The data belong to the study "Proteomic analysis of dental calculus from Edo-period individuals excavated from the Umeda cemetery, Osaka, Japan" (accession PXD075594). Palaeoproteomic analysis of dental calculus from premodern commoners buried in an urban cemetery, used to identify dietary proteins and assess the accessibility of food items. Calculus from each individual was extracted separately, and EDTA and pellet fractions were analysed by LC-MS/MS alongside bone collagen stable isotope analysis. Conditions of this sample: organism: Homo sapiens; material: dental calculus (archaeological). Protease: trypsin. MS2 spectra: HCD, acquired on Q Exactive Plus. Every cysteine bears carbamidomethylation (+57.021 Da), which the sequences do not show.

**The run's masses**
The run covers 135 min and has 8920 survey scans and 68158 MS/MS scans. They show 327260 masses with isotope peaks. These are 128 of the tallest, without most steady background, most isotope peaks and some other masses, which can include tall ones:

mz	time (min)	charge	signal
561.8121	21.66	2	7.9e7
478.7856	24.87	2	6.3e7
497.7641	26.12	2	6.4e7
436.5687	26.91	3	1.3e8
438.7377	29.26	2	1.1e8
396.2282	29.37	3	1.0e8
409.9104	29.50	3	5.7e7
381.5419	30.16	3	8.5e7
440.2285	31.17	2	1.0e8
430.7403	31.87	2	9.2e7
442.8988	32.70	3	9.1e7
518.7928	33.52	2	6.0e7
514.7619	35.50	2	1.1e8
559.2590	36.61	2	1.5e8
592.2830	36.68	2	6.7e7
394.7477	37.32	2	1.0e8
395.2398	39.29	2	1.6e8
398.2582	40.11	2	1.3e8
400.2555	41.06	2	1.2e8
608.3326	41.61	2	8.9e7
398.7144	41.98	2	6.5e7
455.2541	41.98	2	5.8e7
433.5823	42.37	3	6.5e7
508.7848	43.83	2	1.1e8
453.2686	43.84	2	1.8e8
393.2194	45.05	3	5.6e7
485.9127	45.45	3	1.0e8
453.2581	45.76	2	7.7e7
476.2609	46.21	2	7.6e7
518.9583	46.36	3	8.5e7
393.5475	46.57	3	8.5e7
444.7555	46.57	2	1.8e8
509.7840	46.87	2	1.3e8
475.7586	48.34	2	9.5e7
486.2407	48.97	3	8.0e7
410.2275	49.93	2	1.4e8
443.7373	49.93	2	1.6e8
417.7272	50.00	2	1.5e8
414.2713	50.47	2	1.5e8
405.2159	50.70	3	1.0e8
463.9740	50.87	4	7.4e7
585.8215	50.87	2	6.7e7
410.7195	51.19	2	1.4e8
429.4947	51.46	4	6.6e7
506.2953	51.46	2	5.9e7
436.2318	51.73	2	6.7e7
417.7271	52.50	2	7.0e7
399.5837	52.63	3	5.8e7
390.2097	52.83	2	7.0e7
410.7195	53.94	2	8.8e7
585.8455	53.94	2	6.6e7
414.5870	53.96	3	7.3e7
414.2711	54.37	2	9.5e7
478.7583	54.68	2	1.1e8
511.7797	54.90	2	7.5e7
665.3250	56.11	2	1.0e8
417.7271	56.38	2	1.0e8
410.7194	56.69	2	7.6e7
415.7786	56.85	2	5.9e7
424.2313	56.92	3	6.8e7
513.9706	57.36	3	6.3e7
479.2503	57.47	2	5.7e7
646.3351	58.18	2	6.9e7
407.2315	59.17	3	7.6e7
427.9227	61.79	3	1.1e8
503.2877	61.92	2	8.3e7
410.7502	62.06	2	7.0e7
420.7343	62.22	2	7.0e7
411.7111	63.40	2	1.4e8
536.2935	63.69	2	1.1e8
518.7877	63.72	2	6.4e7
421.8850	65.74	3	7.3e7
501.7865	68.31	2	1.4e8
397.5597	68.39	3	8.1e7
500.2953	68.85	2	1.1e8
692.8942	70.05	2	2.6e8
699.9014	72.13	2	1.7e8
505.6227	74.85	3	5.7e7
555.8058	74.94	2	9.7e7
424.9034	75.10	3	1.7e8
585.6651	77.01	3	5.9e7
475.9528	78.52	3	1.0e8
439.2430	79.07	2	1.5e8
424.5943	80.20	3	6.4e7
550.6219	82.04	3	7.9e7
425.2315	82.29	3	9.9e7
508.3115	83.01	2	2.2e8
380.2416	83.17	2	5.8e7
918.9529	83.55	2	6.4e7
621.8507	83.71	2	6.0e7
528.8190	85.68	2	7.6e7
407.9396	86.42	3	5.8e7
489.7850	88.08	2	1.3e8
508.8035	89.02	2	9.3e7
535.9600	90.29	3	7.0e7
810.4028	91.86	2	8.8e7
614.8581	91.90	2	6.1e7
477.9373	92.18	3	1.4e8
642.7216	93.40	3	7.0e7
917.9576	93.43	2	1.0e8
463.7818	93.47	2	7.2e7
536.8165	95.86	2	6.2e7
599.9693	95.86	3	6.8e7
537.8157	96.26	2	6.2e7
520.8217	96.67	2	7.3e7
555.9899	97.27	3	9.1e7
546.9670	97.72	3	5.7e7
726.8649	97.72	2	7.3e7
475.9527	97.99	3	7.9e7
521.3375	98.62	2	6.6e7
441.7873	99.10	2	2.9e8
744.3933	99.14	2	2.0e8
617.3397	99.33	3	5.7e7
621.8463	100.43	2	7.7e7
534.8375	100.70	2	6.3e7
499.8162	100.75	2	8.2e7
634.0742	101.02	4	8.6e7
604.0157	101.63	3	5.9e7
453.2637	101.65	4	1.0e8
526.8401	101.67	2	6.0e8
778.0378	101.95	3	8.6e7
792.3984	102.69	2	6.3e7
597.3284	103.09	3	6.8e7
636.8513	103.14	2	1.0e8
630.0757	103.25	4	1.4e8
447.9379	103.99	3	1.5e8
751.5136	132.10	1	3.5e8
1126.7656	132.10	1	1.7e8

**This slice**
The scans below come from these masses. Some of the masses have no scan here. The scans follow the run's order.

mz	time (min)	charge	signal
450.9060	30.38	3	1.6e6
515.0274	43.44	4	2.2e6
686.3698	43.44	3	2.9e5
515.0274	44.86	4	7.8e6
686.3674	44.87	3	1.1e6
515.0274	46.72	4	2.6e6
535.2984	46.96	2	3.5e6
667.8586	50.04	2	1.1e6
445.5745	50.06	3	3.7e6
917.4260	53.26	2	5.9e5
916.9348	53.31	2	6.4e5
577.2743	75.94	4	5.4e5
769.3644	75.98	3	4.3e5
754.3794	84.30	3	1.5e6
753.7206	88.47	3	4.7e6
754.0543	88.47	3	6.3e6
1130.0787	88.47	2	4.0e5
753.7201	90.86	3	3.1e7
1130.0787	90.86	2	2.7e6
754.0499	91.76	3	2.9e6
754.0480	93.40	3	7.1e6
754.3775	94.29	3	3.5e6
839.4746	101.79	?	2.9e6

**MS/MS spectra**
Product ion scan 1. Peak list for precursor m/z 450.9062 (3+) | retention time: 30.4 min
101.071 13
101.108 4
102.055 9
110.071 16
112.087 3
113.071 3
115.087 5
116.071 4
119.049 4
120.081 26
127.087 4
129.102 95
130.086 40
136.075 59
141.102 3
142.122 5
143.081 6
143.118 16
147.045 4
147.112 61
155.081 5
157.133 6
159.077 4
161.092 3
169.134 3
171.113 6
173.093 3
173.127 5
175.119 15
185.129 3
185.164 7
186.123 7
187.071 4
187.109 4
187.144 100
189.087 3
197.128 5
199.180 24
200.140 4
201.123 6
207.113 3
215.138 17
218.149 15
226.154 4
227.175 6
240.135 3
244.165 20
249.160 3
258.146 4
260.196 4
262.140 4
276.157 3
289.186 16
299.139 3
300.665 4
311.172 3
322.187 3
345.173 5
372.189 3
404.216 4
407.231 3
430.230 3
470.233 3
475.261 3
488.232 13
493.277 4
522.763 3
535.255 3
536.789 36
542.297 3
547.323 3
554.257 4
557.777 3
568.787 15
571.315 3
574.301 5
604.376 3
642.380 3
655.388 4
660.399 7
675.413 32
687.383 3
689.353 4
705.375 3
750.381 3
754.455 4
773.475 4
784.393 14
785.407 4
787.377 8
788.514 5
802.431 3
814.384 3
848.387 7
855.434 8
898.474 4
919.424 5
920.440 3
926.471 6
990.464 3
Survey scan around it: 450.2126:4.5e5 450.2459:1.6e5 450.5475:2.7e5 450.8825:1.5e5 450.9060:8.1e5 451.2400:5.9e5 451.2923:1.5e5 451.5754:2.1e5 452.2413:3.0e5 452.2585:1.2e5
Best candidate: TLSTGLRM(+15.99)AN(+0.98)AAK [70%]
Matched peaks: 101.108 immonium K, 112.087 immonium R-17, 129.102 y1-18, 130.086 y1-17, 147.112 y1, 187.144 a2, 197.128 b2-18, 200.140 y2-18, 201.123 y2-17, 215.138 b2, 218.149 y2, 289.186 y3, 404.216 y4, 522.763 b10-18^2+, 536.789 y11-64^2+, 568.787 y11^2+

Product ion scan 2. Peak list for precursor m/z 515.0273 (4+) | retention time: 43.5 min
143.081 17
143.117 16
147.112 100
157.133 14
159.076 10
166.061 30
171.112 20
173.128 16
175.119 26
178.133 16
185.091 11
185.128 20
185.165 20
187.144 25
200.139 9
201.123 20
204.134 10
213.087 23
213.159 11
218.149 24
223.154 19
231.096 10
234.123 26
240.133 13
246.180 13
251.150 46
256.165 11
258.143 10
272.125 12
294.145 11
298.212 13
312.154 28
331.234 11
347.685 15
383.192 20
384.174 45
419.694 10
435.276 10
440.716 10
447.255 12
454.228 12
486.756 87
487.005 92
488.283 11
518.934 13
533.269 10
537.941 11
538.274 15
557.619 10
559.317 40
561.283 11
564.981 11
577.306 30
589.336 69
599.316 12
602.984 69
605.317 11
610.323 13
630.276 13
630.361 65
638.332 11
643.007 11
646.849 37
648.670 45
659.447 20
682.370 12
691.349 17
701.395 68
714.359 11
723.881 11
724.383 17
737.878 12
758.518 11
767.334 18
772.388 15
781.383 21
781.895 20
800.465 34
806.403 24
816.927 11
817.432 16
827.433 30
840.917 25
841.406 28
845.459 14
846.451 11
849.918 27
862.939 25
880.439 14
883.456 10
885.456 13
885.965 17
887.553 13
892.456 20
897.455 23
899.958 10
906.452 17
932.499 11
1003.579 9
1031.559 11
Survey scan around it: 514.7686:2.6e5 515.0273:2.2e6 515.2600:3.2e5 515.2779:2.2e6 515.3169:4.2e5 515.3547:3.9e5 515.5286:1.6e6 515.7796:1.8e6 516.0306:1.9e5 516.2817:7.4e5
Best candidate: LHDRATADAVRIQYGGSVK [99%]
Matched peaks: 147.112 y1, 223.154 a2, 246.180 y2, 251.150 b2, 294.145 b8^3+, 347.685 b6^2+, 440.716 b8^2+, 447.255 y5, 486.756 y18^4+, 487.005 y18^4+ M+1, 589.336 y11^2+, 602.984 y17^3+, 610.323 y6, 638.332 y12-17^2+, 646.849 y12^2+, 648.670 y18^3+, 682.370 y13^2+, 723.881 y14-18^2+, 724.383 b13^2+, 846.451 y16^2+, 862.939 b16^2+, 897.455 b17-18^2+, 906.452 b17^2+

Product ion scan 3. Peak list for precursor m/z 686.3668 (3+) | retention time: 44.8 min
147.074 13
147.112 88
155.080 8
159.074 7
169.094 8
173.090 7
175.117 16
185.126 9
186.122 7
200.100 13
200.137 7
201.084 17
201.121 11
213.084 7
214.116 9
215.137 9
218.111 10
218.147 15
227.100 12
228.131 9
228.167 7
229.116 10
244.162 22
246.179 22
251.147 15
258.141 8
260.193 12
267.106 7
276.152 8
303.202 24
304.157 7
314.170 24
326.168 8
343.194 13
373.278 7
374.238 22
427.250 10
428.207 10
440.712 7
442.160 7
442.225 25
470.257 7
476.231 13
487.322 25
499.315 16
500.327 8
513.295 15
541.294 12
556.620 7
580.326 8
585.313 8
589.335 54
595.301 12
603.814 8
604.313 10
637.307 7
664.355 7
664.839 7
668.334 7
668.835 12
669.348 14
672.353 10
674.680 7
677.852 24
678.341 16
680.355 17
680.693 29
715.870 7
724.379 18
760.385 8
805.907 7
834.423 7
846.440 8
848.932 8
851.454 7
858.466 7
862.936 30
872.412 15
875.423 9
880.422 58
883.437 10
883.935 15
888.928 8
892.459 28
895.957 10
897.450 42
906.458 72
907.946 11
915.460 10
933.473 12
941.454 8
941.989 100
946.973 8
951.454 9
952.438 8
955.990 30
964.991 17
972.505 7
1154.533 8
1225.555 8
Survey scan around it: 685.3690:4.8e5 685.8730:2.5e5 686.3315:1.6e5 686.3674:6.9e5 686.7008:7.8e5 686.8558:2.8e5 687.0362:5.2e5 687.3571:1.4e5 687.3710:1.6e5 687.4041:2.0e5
Same neutral mass as scan 2, in a different charge state. Shared peaks include scan 2's b8^2+, b13^2+, b16^2+, b17^2+, y1, y2, y11^2+ and y16^2+.
Best candidate: LHDRATADAVRIQYGGSVK [99%]
Matched peaks: 147.112 y1, 228.167 y2-18, 246.179 y2, 251.147 b2, 440.712 b8^2+, 476.231 b9^2+, 580.326 y11-18^2+, 589.335 y11^2+, 595.301 b11-17^2+, 603.814 b11^2+, 604.313 b11^2+ M+1, 680.355 precursor-18^3+, 680.693 precursor-17^3+, 715.870 b13-17^2+, 724.379 b13^2+, 805.907 b14^2+, 834.423 b15^2+, 846.440 y16^2+, 851.454 y8, 862.936 b16^2+, 880.422 b8, 897.450 b17-18^2+, 906.458 b17^2+, 946.973 b18-18^2+, 951.454 b9, 955.990 b18^2+, 972.505 y18^2+

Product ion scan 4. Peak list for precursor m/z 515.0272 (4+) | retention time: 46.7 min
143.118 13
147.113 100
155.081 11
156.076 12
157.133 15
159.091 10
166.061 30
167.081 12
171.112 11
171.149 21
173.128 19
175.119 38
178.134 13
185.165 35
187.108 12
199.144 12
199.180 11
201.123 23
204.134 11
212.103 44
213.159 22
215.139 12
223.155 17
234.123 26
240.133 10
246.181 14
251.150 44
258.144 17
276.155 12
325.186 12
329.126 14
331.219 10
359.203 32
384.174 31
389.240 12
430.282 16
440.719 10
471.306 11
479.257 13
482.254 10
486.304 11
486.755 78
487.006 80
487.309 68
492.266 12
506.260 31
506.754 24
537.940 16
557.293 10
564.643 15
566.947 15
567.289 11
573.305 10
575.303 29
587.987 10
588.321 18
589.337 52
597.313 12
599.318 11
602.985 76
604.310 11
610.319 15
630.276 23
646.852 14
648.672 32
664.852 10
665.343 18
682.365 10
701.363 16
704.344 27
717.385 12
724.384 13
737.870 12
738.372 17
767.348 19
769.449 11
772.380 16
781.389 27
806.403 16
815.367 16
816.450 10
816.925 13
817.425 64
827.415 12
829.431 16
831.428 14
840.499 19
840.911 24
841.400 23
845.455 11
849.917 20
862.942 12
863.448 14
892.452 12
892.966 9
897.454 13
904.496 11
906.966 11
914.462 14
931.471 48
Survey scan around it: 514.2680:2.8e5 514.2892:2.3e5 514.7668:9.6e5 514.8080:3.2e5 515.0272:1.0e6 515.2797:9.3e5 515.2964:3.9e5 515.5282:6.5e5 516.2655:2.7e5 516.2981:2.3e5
Same precursor as scan 2, but 3 min later. Recurring here: scan 2's y2, y6, y11^2+, y12^2+, y13^2+, y17^3+, y18^3+ and y18^4+.
Best candidate: LHDRATADAVRIQYGGSVK [99%]
Matched peaks: 147.113 y1, 187.108 y4-17^2+, 223.155 a2, 246.181 y2, 251.150 b2, 440.719 b8^2+, 486.755 y18^4+, 487.006 y18^4+ M+1, 564.643 y16^3+, 575.303 b5-18, 589.337 y11^2+, 602.985 y17^3+, 610.319 y6, 646.852 y12^2+, 648.672 y18^3+, 682.365 y13^2+, 724.384 b13^2+, 738.372 y7, 862.942 b16^2+, 863.448 b16^2+ M+1, 897.454 b17-18^2+

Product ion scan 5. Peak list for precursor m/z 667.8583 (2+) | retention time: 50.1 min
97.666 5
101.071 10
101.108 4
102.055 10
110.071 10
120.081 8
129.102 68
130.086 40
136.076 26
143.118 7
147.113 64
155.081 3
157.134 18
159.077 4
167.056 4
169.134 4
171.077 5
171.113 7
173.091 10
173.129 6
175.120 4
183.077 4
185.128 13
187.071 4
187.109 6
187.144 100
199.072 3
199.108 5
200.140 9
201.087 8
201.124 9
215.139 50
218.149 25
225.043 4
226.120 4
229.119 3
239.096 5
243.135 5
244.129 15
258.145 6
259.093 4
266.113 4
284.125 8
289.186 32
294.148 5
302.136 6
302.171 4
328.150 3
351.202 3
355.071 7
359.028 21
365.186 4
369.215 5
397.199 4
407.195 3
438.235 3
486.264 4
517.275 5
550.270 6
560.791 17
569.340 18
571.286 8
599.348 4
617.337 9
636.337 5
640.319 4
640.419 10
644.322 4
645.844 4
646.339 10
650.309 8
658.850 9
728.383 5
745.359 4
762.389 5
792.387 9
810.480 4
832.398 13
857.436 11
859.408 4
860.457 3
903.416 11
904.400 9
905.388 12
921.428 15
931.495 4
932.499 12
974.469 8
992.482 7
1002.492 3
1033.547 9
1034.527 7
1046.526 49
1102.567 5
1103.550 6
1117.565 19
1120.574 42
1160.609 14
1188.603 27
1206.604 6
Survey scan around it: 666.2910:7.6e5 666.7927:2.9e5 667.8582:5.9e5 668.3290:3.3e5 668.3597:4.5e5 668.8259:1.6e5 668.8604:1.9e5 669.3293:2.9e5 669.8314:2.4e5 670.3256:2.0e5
Best candidate: TLSTGLRMAN(+0.98)AAK [99%]
Matched peaks: 101.108 immonium K, 129.102 y1-18, 130.086 y1-17, 143.118 int GL-28, 147.113 y1, 159.077 int TG, 171.113 int GL, 187.071 int AN(+0.98), 187.144 a2, 200.140 y2-18, 201.124 y2-17, 215.139 b2, 218.149 y2, 289.186 y3, 302.171 b3, 517.275 y10^2+, 560.791 y11^2+, 617.337 y12^2+, 658.850 precursor-18^2+, 745.359 y7-17, 762.389 y7, 860.457 b8, 931.495 b9, 932.499 y9, 1033.547 y10, 1046.526 b10, 1102.567 y11-18, 1103.550 y11-17, 1117.565 b11, 1120.574 y11, 1160.609 a12, 1188.603 b12

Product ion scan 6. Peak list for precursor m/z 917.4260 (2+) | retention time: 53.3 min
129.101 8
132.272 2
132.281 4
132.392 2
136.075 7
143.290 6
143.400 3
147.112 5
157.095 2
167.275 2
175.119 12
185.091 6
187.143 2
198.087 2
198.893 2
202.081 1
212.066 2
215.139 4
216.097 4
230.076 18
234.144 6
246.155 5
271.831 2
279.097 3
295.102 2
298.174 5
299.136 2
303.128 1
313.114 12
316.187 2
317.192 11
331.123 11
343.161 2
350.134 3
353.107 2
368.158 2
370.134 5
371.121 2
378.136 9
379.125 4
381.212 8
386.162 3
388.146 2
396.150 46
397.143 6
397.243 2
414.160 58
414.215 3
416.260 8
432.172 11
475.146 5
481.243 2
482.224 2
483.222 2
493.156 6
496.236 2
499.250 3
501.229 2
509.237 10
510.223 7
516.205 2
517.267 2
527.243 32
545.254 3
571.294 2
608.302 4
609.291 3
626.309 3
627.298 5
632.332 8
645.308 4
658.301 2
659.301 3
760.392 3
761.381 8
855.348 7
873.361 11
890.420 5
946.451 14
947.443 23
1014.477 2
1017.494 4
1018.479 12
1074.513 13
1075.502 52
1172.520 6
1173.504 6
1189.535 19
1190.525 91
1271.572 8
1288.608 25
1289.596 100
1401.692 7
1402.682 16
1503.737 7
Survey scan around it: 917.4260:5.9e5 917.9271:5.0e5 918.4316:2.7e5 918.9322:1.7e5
Best candidate: DNTTIVDGAGEQ(+0.98)SEVAAR [98%]
Matched peaks: 175.119 y1, 187.143 int TI-28, 198.087 int NT-18, 202.081 a2, 212.066 b2-18, 215.139 int TI, 216.097 int NT, 230.076 b2, 246.155 y2, 298.174 int TTI-18, 303.128 a3, 313.114 b3-18, 316.187 int TTI, 317.192 y3, 331.123 b3, 343.161 int VDGA, 414.160 b4-18, 416.260 y4, 432.172 b4, 501.229 y10-17^2+, 527.243 b5-18, 545.254 b5, 626.309 b6-18, 627.298 b6-17, 632.332 y6, 645.308 y13^2+, 761.381 y7, 890.420 y8, 947.443 y9, 1018.479 y10, 1075.502 y11, 1172.520 y12-18, 1173.504 y12-17, 1190.525 y12, 1271.572 y13-18, 1289.596 y13, 1402.682 y14, 1503.737 y15

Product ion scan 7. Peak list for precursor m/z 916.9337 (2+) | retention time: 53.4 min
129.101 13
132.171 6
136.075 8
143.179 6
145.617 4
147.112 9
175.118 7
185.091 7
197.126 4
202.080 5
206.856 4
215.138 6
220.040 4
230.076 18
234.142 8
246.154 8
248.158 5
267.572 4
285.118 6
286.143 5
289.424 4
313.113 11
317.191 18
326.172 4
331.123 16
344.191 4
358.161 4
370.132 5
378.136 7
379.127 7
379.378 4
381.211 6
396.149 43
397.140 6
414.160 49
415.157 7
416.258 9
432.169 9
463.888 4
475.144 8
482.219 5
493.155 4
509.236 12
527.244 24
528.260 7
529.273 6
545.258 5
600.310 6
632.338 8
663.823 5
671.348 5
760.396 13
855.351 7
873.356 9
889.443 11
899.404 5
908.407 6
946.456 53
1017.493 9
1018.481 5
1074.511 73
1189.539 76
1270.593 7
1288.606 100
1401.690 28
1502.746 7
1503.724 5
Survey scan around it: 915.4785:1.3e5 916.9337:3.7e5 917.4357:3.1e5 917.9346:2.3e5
Against scan 6, this peptide measures about 0.98 Da lighter. The peaks in common include that scan's b3, b4, b5, y1, y2, y3, y4 and y6. Shifted by that mass: that scan's y7 to 760.396, y8 to 889.443, y9 to 946.456, y10 to 1017.493, y11 to 1074.511.
Best candidate: DNTTIVDGAGEQSEVAAR [99%]
Matched peaks: 175.118 y1, 197.126 int TI-18, 202.080 a2, 215.138 int TI, 230.076 b2, 246.154 y2, 313.113 b3-18, 317.191 y3, 331.123 b3, 414.160 b4-18, 416.258 y4, 432.169 b4, 527.244 b5-18, 545.258 b5, 632.338 y6, 760.396 y7, 889.443 y8, 908.407 precursor-17^2+, 946.456 y9, 1017.493 y10, 1074.511 y11, 1189.539 y12, 1270.593 y13-18, 1288.606 y13, 1401.690 y14, 1502.746 y15

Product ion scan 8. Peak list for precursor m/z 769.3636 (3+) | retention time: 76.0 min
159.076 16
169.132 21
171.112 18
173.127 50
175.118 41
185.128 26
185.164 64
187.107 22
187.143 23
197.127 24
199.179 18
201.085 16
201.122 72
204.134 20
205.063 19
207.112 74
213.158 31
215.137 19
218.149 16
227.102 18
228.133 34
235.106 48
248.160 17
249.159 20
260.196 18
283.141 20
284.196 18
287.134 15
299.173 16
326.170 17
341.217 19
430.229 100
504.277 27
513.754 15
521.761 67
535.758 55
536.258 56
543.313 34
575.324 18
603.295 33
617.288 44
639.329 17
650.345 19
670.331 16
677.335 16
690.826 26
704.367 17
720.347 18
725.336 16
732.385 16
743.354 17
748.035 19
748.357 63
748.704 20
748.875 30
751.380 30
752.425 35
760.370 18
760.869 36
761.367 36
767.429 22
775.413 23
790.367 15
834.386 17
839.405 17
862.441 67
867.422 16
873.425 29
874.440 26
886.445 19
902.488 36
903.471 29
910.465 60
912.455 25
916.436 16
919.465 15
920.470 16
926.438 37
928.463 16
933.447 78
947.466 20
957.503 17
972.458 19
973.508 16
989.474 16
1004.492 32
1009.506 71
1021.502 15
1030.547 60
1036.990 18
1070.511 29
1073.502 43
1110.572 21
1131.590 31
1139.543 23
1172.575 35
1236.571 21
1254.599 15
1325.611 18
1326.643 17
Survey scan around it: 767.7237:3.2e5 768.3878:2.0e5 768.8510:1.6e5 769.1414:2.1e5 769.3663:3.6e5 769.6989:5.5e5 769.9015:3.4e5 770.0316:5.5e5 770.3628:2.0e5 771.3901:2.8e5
Best candidate: AYNATRQQHYFSAEFLM(+15.99)GR [98%]
Matched peaks: 175.118 y1, 207.112 a2, 235.106 b2, 287.134 int NAT, 535.758 b9^2+, 536.258 b9^2+ M+1, 575.324 y5-64, 617.288 b10^2+, 639.329 y5, 677.335 b6, 690.826 b11^2+, 704.367 y6-64, 725.336 b12-18^2+, 775.413 y7-64, 834.386 b14^2+, 839.405 y7, 862.441 y8-64, 916.436 b8-17, 926.438 y8, 933.447 b8, 1009.506 y9-64, 1070.511 b9, 1073.502 y9, 1172.575 y10-64, 1236.571 y10

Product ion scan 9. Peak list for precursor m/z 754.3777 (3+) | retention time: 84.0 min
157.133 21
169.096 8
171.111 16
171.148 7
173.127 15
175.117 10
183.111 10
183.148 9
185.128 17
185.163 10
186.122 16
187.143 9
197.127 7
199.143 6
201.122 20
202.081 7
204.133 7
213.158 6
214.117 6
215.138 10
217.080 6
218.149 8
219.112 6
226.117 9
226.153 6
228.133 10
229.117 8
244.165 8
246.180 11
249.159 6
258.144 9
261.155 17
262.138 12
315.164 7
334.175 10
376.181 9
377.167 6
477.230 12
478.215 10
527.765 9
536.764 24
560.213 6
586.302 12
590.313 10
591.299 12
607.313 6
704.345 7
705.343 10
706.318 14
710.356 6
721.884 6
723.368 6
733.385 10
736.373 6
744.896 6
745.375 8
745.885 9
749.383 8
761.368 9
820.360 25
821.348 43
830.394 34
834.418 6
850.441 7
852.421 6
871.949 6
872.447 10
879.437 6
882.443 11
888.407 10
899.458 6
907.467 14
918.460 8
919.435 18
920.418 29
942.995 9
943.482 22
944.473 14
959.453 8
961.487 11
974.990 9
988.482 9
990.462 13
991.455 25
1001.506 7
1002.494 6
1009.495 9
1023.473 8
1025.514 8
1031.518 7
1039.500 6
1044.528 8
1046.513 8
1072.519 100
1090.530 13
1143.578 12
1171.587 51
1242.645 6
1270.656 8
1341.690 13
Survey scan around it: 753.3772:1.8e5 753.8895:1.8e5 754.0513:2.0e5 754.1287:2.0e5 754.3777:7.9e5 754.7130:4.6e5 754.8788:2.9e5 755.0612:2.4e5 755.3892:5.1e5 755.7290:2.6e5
Best candidate: ALTERGSDIEVVAVN(+0.98)DLTDN(+0.98)K [98%]
Matched peaks: 157.133 a2, 171.111 int VA, 171.148 int VV-28, 185.128 b2, 187.143 int LT-28, 197.127 int LT-18, 199.143 int VV, 201.122 int DI-28, 215.138 int LT, 217.080 int TD, 229.117 int DI, 262.138 y2, 377.167 y3, 478.215 y4, 527.765 b10-18^2+, 536.764 b10^2+, 586.302 b11^2+, 591.299 y5, 706.318 y6, 821.348 y7, 830.394 b8, 920.418 y8, 942.995 b18^2+, 943.482 b9, 988.482 y18^2+, 991.455 y9, 1044.528 a10, 1072.519 b10, 1090.530 y10, 1171.587 b11, 1270.656 b12, 1341.690 b13

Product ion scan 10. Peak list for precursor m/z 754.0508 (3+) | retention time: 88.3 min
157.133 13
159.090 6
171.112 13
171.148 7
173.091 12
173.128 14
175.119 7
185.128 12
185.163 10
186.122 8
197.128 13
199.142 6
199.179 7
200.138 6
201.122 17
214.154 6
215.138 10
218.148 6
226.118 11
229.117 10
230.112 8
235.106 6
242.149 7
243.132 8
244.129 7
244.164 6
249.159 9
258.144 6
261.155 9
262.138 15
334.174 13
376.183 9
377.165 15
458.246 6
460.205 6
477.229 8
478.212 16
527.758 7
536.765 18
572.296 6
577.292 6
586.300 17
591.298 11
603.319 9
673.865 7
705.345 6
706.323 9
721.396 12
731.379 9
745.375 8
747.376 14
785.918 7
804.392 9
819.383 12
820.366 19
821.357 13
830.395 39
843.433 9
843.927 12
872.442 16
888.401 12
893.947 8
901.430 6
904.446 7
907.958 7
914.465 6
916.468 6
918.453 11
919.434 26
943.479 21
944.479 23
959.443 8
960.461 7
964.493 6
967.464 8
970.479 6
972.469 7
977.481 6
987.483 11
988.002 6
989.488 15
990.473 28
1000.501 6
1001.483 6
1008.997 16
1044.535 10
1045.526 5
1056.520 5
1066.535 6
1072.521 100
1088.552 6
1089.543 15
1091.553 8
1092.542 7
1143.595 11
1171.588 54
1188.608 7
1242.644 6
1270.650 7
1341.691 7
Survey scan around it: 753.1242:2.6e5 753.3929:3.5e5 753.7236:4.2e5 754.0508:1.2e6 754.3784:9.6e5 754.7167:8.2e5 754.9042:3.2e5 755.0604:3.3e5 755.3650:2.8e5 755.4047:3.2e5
Compared with scan 9, the neutral mass is about 0.98 Da lighter. Recurring here: that scan's b11^2+, b12, b13, y2, y3, y4, y5 and y6. Shifted by that mass: scan 9's y7 to 820.366, y8 to 919.434, y9 to 990.473, y10 to 1089.543.
Best candidate: ALTERGSDIEVVAVNDLTDN(+0.98)K [95%]
Matched peaks: 157.133 a2, 171.112 int VA, 171.148 int VV-28, 185.128 b2, 197.128 int LT-18, 199.142 int VV, 201.122 int DI-28, 215.138 int LT, 229.117 int DI, 243.132 int IE, 244.129 y2-18, 262.138 y2, 377.165 y3, 460.205 y4-18, 478.212 y4, 527.758 b10-18^2+, 536.765 b10^2+, 577.292 b11-18^2+, 586.300 b11^2+, 591.298 y5, 706.323 y6, 820.366 y7, 830.395 b8, 901.430 y8-18, 914.465 y17-18^2+, 919.434 y8, 943.479 b9, 944.479 b9 M+1, 972.469 y9-18, 990.473 y9, 1072.521 b10, 1089.543 y10, 1143.595 a11, 1171.588 b11, 1188.608 y11, 1270.650 b12, 1341.691 b13

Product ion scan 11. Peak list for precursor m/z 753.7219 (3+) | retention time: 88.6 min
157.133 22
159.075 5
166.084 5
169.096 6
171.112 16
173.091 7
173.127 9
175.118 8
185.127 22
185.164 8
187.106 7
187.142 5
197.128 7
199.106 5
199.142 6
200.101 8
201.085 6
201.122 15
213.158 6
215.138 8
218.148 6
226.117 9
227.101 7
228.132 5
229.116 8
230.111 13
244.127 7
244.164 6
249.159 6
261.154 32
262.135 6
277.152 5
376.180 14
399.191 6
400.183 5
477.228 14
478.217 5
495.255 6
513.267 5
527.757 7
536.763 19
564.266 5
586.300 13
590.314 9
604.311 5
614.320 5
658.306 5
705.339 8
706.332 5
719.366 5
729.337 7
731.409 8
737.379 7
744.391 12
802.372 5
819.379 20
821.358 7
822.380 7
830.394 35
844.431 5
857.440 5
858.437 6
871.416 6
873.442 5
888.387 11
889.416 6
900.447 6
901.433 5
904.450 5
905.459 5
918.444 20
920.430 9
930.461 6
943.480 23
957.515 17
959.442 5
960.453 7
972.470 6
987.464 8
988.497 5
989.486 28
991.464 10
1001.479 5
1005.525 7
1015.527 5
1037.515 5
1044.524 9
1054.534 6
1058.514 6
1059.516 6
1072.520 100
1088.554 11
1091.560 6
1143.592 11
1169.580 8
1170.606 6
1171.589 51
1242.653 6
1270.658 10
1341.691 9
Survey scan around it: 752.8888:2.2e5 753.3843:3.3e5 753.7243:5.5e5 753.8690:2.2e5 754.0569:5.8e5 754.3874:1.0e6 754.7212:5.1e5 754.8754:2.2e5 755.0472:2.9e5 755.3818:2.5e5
Against scan 10, this peptide measures about 0.99 Da lighter. Shared peaks include that scan's b8, b9, b10, b10^2+, b11, b11^2+, b12 and b13. Shifted by that mass: that scan's y2 to 261.154, y3 to 376.180, y4 to 477.228, y5 to 590.314, y6 to 705.339.
Best candidate: ALTERGSDIEVVAVNDLTDNK [99%]
Matched peaks: 157.133 a2, 171.112 int VA, 185.127 b2, 187.142 int LT-28, 197.128 int LT-18, 199.142 int VV, 201.122 int DI-28, 215.138 int LT, 229.116 int DI, 230.111 y4-18^2+, 244.127 y2-17, 261.154 y2, 277.152 b5-18^2+, 376.180 y3, 400.183 int AVND, 477.228 y4, 527.757 b10-18^2+, 536.763 b10^2+, 586.300 b11^2+, 590.314 y5, 705.339 y6, 819.379 y7, 830.394 b8, 900.447 y8-18, 918.444 y8, 943.480 b9, 989.486 y9, 1044.524 a10, 1072.520 b10, 1088.554 y10, 1143.592 a11, 1170.606 y11-17, 1171.589 b11, 1270.658 b12, 1341.691 b13

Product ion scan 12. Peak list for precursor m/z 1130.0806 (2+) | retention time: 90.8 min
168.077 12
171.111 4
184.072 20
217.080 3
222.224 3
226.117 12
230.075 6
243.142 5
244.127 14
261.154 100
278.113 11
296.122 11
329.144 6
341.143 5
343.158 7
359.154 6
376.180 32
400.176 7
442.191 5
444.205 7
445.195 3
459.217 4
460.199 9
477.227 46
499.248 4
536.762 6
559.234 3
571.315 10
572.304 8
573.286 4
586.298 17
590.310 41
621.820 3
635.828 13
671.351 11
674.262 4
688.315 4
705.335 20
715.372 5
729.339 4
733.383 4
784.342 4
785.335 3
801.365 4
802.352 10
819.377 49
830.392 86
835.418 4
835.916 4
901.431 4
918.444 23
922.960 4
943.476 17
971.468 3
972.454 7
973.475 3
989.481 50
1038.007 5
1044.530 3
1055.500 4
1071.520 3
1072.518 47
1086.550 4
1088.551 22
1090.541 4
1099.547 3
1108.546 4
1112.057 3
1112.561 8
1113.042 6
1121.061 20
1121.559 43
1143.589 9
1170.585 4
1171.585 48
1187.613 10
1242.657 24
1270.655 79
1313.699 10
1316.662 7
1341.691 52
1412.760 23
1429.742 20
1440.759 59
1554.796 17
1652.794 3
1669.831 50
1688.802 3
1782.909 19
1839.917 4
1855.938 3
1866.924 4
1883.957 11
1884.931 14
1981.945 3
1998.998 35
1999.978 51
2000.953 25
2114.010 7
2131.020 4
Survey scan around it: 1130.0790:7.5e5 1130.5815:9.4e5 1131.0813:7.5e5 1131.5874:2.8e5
The same neutral mass as scan 11, at another charge, but 2 min later. Shared peaks include scan 11's y3, y4, y5, y6, y7, y8, y9 and y10.
Best candidate: ALTERGSDIEVVAVNDLTDNK [99%]
Matched peaks: 171.111 int VA, 217.080 int TD, 230.075 int ND, 243.142 y2-18, 244.127 y2-17, 261.154 y2, 329.144 int VND, 343.158 int NDL, 359.154 y3-17, 376.180 y3, 400.176 int AVND, 444.205 int NDLT, 459.217 y4-18, 460.199 y4-17, 477.227 y4, 536.762 b10^2+, 571.315 b5, 572.304 y5-18, 573.286 y5-17, 586.298 b11^2+, 590.310 y5, 635.828 b12^2+, 671.351 b13^2+, 688.315 y6-17, 705.335 y6, 715.372 b7, 801.365 y7-18, 802.352 y7-17, 819.377 y7, 830.392 b8, 835.418 b16^2+, 835.916 y16-18^2+, 918.444 y8, 922.960 y17^2+, 943.476 b9, 971.468 y9-18, 972.454 y9-17, 989.481 y9, 1038.007 y19^2+, 1044.530 a10, 1055.500 b10-17, 1071.520 y10-17, 1072.518 b10, 1088.551 y10, 1121.061 precursor-18^2+, 1121.559 precursor-17^2+, 1143.589 a11, 1170.585 y11-17, 1171.585 b11, 1187.613 y11, 1242.657 a12, 1270.655 b12, 1313.699 a13, 1316.662 y12, 1341.691 b13, 1412.760 a14, 1429.742 y13, 1440.759 b14, 1554.796 b15, 1652.794 b16-17, 1669.831 b16, 1782.909 b17, 1866.924 b18-17, 1883.957 b18, 1981.945 b19-17, 1998.998 b19

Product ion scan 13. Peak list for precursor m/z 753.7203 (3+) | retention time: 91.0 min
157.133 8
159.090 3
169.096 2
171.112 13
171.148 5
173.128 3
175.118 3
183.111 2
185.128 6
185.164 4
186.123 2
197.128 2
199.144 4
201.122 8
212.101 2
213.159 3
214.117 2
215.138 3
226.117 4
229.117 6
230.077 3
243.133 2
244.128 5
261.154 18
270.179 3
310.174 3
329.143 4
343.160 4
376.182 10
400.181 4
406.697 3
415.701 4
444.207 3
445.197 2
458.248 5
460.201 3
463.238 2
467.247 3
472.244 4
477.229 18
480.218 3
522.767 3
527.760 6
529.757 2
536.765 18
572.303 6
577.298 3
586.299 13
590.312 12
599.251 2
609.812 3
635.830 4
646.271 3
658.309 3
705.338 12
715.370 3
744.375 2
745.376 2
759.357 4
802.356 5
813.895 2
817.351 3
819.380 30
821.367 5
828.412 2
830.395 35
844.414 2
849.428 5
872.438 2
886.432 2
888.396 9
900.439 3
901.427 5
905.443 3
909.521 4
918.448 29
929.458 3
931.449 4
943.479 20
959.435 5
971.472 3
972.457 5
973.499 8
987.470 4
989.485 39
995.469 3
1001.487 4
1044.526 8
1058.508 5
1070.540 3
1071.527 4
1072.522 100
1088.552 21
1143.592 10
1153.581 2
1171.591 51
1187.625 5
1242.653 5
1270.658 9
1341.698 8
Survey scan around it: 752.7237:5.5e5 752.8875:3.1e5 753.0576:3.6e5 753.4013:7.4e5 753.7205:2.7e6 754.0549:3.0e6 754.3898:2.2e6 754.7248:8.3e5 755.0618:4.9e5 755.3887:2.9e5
Same precursor as scan 11, but 2 min later. Shared peaks include scan 11's y3, y4, y5, y6, y7, y8, y9 and y10.
Best candidate: ALTERGSDIEVVAVNDLTDNK [99%]
Matched peaks: 157.133 a2, 171.112 int VA, 171.148 int VV-28, 185.128 b2, 186.123 int VN-28, 197.128 int LT-18, 199.144 int VV, 201.122 int DI-28, 214.117 int VN, 215.138 int LT, 229.117 int DI, 230.077 int ND, 243.133 int IE, 244.128 y2-17, 261.154 y2, 270.179 int VVA, 329.143 int VND, 343.160 int NDL, 376.182 y3, 400.181 int AVND, 406.697 b8-18^2+, 415.701 b8^2+, 444.207 int NDLT, 460.201 y4-17, 463.238 b9-18^2+, 472.244 b9^2+, 477.229 y4, 527.760 b10-18^2+, 536.765 b10^2+, 572.303 y5-18, 577.298 b11-18^2+, 586.299 b11^2+, 590.312 y5, 635.830 b12^2+, 705.338 y6, 715.370 b7, 802.356 y7-17, 819.380 y7, 830.395 b8, 900.439 y8-18, 901.427 y8-17, 918.448 y8, 943.479 b9, 971.472 y9-18, 972.457 y9-17, 989.485 y9, 1044.526 a10, 1070.540 y10-18, 1071.527 y10-17, 1072.522 b10, 1088.552 y10, 1143.592 a11, 1153.581 b11-18, 1171.591 b11, 1187.625 y11, 1270.658 b12, 1341.698 b13

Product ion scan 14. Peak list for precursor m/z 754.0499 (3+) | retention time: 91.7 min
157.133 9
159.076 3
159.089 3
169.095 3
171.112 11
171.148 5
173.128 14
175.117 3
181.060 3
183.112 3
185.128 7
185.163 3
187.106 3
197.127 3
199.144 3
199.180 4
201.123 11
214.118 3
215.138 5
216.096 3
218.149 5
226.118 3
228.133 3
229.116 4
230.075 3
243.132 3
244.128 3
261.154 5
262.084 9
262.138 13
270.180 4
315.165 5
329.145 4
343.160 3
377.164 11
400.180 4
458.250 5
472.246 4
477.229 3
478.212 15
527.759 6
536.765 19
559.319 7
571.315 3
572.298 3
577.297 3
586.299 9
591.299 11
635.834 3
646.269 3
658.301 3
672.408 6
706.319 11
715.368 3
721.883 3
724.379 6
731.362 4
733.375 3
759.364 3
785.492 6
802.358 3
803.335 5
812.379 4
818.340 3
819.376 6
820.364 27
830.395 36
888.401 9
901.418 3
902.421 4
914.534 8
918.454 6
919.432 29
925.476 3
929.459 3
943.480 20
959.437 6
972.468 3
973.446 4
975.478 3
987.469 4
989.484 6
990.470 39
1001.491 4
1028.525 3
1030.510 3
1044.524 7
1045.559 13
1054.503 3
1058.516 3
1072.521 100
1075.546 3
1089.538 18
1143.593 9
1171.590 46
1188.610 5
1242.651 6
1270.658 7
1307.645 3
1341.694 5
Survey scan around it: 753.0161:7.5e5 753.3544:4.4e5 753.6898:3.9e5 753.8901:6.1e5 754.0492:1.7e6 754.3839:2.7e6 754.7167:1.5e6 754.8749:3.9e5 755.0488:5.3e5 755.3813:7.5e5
Same precursor as scan 10, but 3 min later. The peaks in common include scan 10's y4, y5, y6, y7, y8, y9, y10 and y11.
Best candidate: ALTERGSDIEVVAVNDLTDN(+0.98)K [98%]
Matched peaks: 157.133 a2, 171.112 int VA, 171.148 int VV-28, 185.128 b2, 197.127 int LT-18, 199.144 int VV, 201.123 int DI-28, 214.118 int VN, 215.138 int LT, 229.116 int DI, 230.075 int ND, 243.132 int IE, 244.128 y2-18, 262.138 y2, 270.180 int VVA, 329.145 int VND, 343.160 int NDL, 377.164 y3, 400.180 int AVND, 472.246 b9^2+, 478.212 y4, 527.759 b10-18^2+, 536.765 b10^2+, 571.315 b5, 577.297 b11-18^2+, 586.299 b11^2+, 591.299 y5, 635.834 b12^2+, 706.319 y6, 715.368 b7, 802.358 y7-18, 803.335 y7-17, 812.379 b8-18, 820.364 y7, 830.395 b8, 901.418 y8-18, 919.432 y8, 925.476 b9-18, 943.480 b9, 973.446 y9-17, 990.470 y9, 1044.524 a10, 1054.503 b10-18, 1072.521 b10, 1089.538 y10, 1143.593 a11, 1171.590 b11, 1188.610 y11, 1270.658 b12, 1341.694 b13

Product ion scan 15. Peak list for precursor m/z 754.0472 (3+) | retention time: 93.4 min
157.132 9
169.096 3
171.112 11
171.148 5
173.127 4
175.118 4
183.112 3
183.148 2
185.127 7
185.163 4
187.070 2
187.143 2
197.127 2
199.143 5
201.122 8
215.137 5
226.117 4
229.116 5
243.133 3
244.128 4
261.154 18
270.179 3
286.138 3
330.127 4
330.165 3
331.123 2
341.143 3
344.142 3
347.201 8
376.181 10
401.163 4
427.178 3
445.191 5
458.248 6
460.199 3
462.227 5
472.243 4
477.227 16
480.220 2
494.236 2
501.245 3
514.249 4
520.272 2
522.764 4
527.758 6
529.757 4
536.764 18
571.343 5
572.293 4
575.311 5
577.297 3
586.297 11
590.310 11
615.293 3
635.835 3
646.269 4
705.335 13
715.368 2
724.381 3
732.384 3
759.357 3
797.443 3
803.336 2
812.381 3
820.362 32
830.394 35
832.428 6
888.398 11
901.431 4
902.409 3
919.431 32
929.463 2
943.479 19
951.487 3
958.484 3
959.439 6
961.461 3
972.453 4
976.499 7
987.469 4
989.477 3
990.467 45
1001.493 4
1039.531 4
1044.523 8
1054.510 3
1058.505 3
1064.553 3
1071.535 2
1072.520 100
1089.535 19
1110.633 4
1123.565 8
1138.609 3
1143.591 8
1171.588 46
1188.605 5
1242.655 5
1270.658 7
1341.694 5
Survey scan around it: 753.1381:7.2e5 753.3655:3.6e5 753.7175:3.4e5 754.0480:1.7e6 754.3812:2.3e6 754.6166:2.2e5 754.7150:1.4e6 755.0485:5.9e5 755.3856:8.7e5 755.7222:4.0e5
Same precursor as scan 14, but 2 min later. A modification may sit on another residue here, which would move the fragments between the two sites. Shared peaks include that scan's b12, b12^2+, b13, y7, y8, y9, y10 and y11.
Best candidate: ALTERGSDIEVVAVN(+0.98)DLTDNK [99%]
Matched peaks: 157.132 a2, 171.112 int VA, 171.148 int VV-28, 185.127 b2, 187.143 int LT-28, 197.127 int LT-18, 199.143 int VV, 201.122 int DI-28, 215.137 int LT, 229.116 int DI, 243.133 int IE, 244.128 y2-17, 261.154 y2, 270.179 int VVA, 286.138 int AVN(+0.98), 330.127 int VN(+0.98)D, 330.165 int DLT, 331.123 int TDN, 344.142 int N(+0.98)DL, 376.181 y3, 401.163 int AVN(+0.98)D, 445.191 int SDIE, 460.199 y4-17, 472.243 b9^2+, 477.227 y4, 527.758 b10-18^2+, 536.764 b10^2+, 577.297 b11-18^2+, 586.297 b11^2+, 590.310 y5, 635.835 b12^2+, 705.335 y6, 715.368 b7, 803.336 y7-17, 812.381 b8-18, 820.362 y7, 830.394 b8, 902.409 y8-17, 919.431 y8, 943.479 b9, 972.453 y9-18, 990.467 y9, 1044.523 a10, 1054.510 b10-18, 1071.535 y10-18, 1072.520 b10, 1089.535 y10, 1143.591 a11, 1171.588 b11, 1188.605 y11, 1242.655 a12, 1270.658 b12, 1341.694 b13

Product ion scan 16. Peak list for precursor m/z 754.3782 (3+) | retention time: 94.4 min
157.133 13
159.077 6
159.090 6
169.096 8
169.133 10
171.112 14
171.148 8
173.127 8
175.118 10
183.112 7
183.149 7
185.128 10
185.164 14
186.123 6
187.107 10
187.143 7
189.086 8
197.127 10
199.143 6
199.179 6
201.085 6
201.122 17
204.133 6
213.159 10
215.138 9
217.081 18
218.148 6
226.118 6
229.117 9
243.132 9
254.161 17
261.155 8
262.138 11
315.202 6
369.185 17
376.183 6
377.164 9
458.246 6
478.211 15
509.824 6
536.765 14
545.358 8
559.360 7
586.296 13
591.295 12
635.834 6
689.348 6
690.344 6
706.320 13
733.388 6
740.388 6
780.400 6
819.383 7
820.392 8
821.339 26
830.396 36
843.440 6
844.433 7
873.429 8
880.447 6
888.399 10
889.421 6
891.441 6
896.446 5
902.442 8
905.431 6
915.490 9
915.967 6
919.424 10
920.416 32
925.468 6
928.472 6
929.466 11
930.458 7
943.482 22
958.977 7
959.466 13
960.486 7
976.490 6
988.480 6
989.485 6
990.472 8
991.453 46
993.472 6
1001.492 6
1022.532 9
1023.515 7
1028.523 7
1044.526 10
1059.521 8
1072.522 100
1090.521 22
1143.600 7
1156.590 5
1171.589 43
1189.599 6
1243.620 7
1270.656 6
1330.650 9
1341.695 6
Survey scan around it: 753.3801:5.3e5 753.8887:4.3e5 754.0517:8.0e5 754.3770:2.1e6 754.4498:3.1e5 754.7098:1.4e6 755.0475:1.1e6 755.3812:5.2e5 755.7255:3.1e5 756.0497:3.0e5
The same precursor as scan 9, but 10 min later. Recurring here: scan 9's y3, y4, y5, y6, y8, y9, y10 and y18^2+.
Best candidate: ALTERGSDIEVVAVN(+0.98)DLTDN(+0.98)K [99%]
Matched peaks: 157.133 a2, 171.112 int VA, 171.148 int VV-28, 185.128 b2, 187.143 int LT-28, 189.086 y3^2+, 197.127 int LT-18, 199.143 int VV, 201.122 int DI-28, 215.138 int LT, 217.081 int TD, 229.117 int DI, 243.132 int IE, 262.138 y2, 377.164 y3, 478.211 y4, 536.765 b10^2+, 586.296 b11^2+, 591.295 y5, 635.834 b12^2+, 706.320 y6, 830.396 b8, 915.490 a9, 920.416 y8, 925.468 b9-18, 943.482 b9, 988.480 y18^2+, 991.453 y9, 1044.526 a10, 1072.522 b10, 1090.521 y10, 1143.600 a11, 1171.589 b11, 1189.599 y11, 1270.656 b12, 1341.695 b13

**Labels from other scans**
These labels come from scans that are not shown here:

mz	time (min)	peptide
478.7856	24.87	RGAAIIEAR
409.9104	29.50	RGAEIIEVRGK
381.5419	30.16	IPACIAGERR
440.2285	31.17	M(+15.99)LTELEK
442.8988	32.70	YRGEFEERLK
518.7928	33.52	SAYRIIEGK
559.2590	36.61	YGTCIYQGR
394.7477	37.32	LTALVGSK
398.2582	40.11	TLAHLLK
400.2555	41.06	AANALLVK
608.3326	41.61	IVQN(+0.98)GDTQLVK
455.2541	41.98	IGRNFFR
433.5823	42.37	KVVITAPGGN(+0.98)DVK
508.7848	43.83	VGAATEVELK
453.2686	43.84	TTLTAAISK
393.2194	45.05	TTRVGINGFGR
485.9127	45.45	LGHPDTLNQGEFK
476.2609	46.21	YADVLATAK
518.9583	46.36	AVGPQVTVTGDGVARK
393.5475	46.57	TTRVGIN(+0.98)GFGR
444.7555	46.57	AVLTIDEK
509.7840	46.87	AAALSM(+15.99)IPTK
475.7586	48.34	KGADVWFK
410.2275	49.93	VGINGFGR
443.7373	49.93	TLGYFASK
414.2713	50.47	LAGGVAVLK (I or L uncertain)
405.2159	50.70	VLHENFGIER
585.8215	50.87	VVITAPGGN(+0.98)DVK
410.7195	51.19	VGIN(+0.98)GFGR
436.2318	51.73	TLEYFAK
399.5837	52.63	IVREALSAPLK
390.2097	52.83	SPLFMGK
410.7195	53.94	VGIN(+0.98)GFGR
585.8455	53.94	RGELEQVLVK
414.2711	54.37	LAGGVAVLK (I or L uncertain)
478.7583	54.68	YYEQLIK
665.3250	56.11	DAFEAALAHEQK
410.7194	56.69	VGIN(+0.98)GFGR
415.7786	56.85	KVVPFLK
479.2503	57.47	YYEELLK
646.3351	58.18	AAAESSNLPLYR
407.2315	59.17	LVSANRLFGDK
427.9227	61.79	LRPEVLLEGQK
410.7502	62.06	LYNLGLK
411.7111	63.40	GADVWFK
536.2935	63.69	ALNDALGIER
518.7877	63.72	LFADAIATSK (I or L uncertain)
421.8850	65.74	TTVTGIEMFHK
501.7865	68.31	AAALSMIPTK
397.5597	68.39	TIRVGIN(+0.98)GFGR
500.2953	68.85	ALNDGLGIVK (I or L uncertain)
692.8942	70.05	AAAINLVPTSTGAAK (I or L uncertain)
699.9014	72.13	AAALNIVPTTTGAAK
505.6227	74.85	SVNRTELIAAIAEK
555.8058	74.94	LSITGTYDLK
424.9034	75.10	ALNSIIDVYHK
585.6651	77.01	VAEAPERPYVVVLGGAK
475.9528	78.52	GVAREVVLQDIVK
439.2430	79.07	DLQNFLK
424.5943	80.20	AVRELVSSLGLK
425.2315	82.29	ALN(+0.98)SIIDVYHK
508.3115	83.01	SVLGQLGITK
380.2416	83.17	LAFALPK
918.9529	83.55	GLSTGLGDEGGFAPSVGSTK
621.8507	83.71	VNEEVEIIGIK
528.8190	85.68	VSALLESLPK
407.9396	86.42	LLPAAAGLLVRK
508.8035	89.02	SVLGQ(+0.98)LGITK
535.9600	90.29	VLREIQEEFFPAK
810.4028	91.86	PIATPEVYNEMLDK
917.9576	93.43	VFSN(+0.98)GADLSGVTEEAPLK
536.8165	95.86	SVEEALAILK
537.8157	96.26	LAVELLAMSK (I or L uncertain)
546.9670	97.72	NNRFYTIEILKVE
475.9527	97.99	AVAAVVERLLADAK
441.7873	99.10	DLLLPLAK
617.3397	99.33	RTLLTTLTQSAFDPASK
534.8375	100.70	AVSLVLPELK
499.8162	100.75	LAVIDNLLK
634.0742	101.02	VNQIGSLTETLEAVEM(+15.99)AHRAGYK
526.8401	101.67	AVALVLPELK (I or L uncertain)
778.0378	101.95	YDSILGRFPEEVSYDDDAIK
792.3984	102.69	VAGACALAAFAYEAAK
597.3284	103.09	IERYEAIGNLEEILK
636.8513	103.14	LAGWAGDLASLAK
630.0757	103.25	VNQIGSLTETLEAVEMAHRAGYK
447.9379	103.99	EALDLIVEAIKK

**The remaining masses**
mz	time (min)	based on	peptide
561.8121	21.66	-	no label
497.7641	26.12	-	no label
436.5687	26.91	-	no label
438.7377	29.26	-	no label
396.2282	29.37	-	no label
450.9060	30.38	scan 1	TLSTGLRM(+15.99)AN(+0.98)AAK (uncertain)
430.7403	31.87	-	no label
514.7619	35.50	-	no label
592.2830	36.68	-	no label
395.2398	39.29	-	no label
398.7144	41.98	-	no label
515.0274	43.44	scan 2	LHDRATADAVRIQYGGSVK
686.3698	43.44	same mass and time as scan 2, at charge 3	LHDRATADAVRIQYGGSVK
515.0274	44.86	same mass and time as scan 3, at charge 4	LHDRATADAVRIQYGGSVK
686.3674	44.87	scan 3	LHDRATADAVRIQYGGSVK
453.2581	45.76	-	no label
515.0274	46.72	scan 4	LHDRATADAVRIQYGGSVK
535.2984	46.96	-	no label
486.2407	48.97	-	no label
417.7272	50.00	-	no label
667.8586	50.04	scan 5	TLSTGLRMAN(+0.98)AAK
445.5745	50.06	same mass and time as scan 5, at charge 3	TLSTGLRMAN(+0.98)AAK
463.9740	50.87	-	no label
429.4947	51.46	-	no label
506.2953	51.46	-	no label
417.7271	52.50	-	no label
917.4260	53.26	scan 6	DNTTIVDGAGEQ(+0.98)SEVAAR
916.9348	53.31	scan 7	DNTTIVDGAGEQSEVAAR
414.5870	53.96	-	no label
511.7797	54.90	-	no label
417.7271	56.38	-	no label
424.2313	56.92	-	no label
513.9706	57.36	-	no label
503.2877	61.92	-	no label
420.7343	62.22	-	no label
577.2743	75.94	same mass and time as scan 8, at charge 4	AYNATRQQHYFSAEFLM(+15.99)GR
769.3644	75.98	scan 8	AYNATRQQHYFSAEFLM(+15.99)GR
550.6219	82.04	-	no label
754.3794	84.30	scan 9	ALTERGSDIEVVAVN(+0.98)DLTDN(+0.98)K
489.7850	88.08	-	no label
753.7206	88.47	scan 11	ALTERGSDIEVVAVNDLTDNK
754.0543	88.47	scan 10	ALTERGSDIEVVAVNDLTDN(+0.98)K
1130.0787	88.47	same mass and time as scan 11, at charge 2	ALTERGSDIEVVAVNDLTDNK
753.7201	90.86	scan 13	ALTERGSDIEVVAVNDLTDNK
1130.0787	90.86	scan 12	ALTERGSDIEVVAVNDLTDNK
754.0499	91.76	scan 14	ALTERGSDIEVVAVNDLTDN(+0.98)K
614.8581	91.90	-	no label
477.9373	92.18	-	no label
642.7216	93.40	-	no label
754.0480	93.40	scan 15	ALTERGSDIEVVAVN(+0.98)DLTDNK
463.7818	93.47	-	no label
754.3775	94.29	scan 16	ALTERGSDIEVVAVN(+0.98)DLTDN(+0.98)K
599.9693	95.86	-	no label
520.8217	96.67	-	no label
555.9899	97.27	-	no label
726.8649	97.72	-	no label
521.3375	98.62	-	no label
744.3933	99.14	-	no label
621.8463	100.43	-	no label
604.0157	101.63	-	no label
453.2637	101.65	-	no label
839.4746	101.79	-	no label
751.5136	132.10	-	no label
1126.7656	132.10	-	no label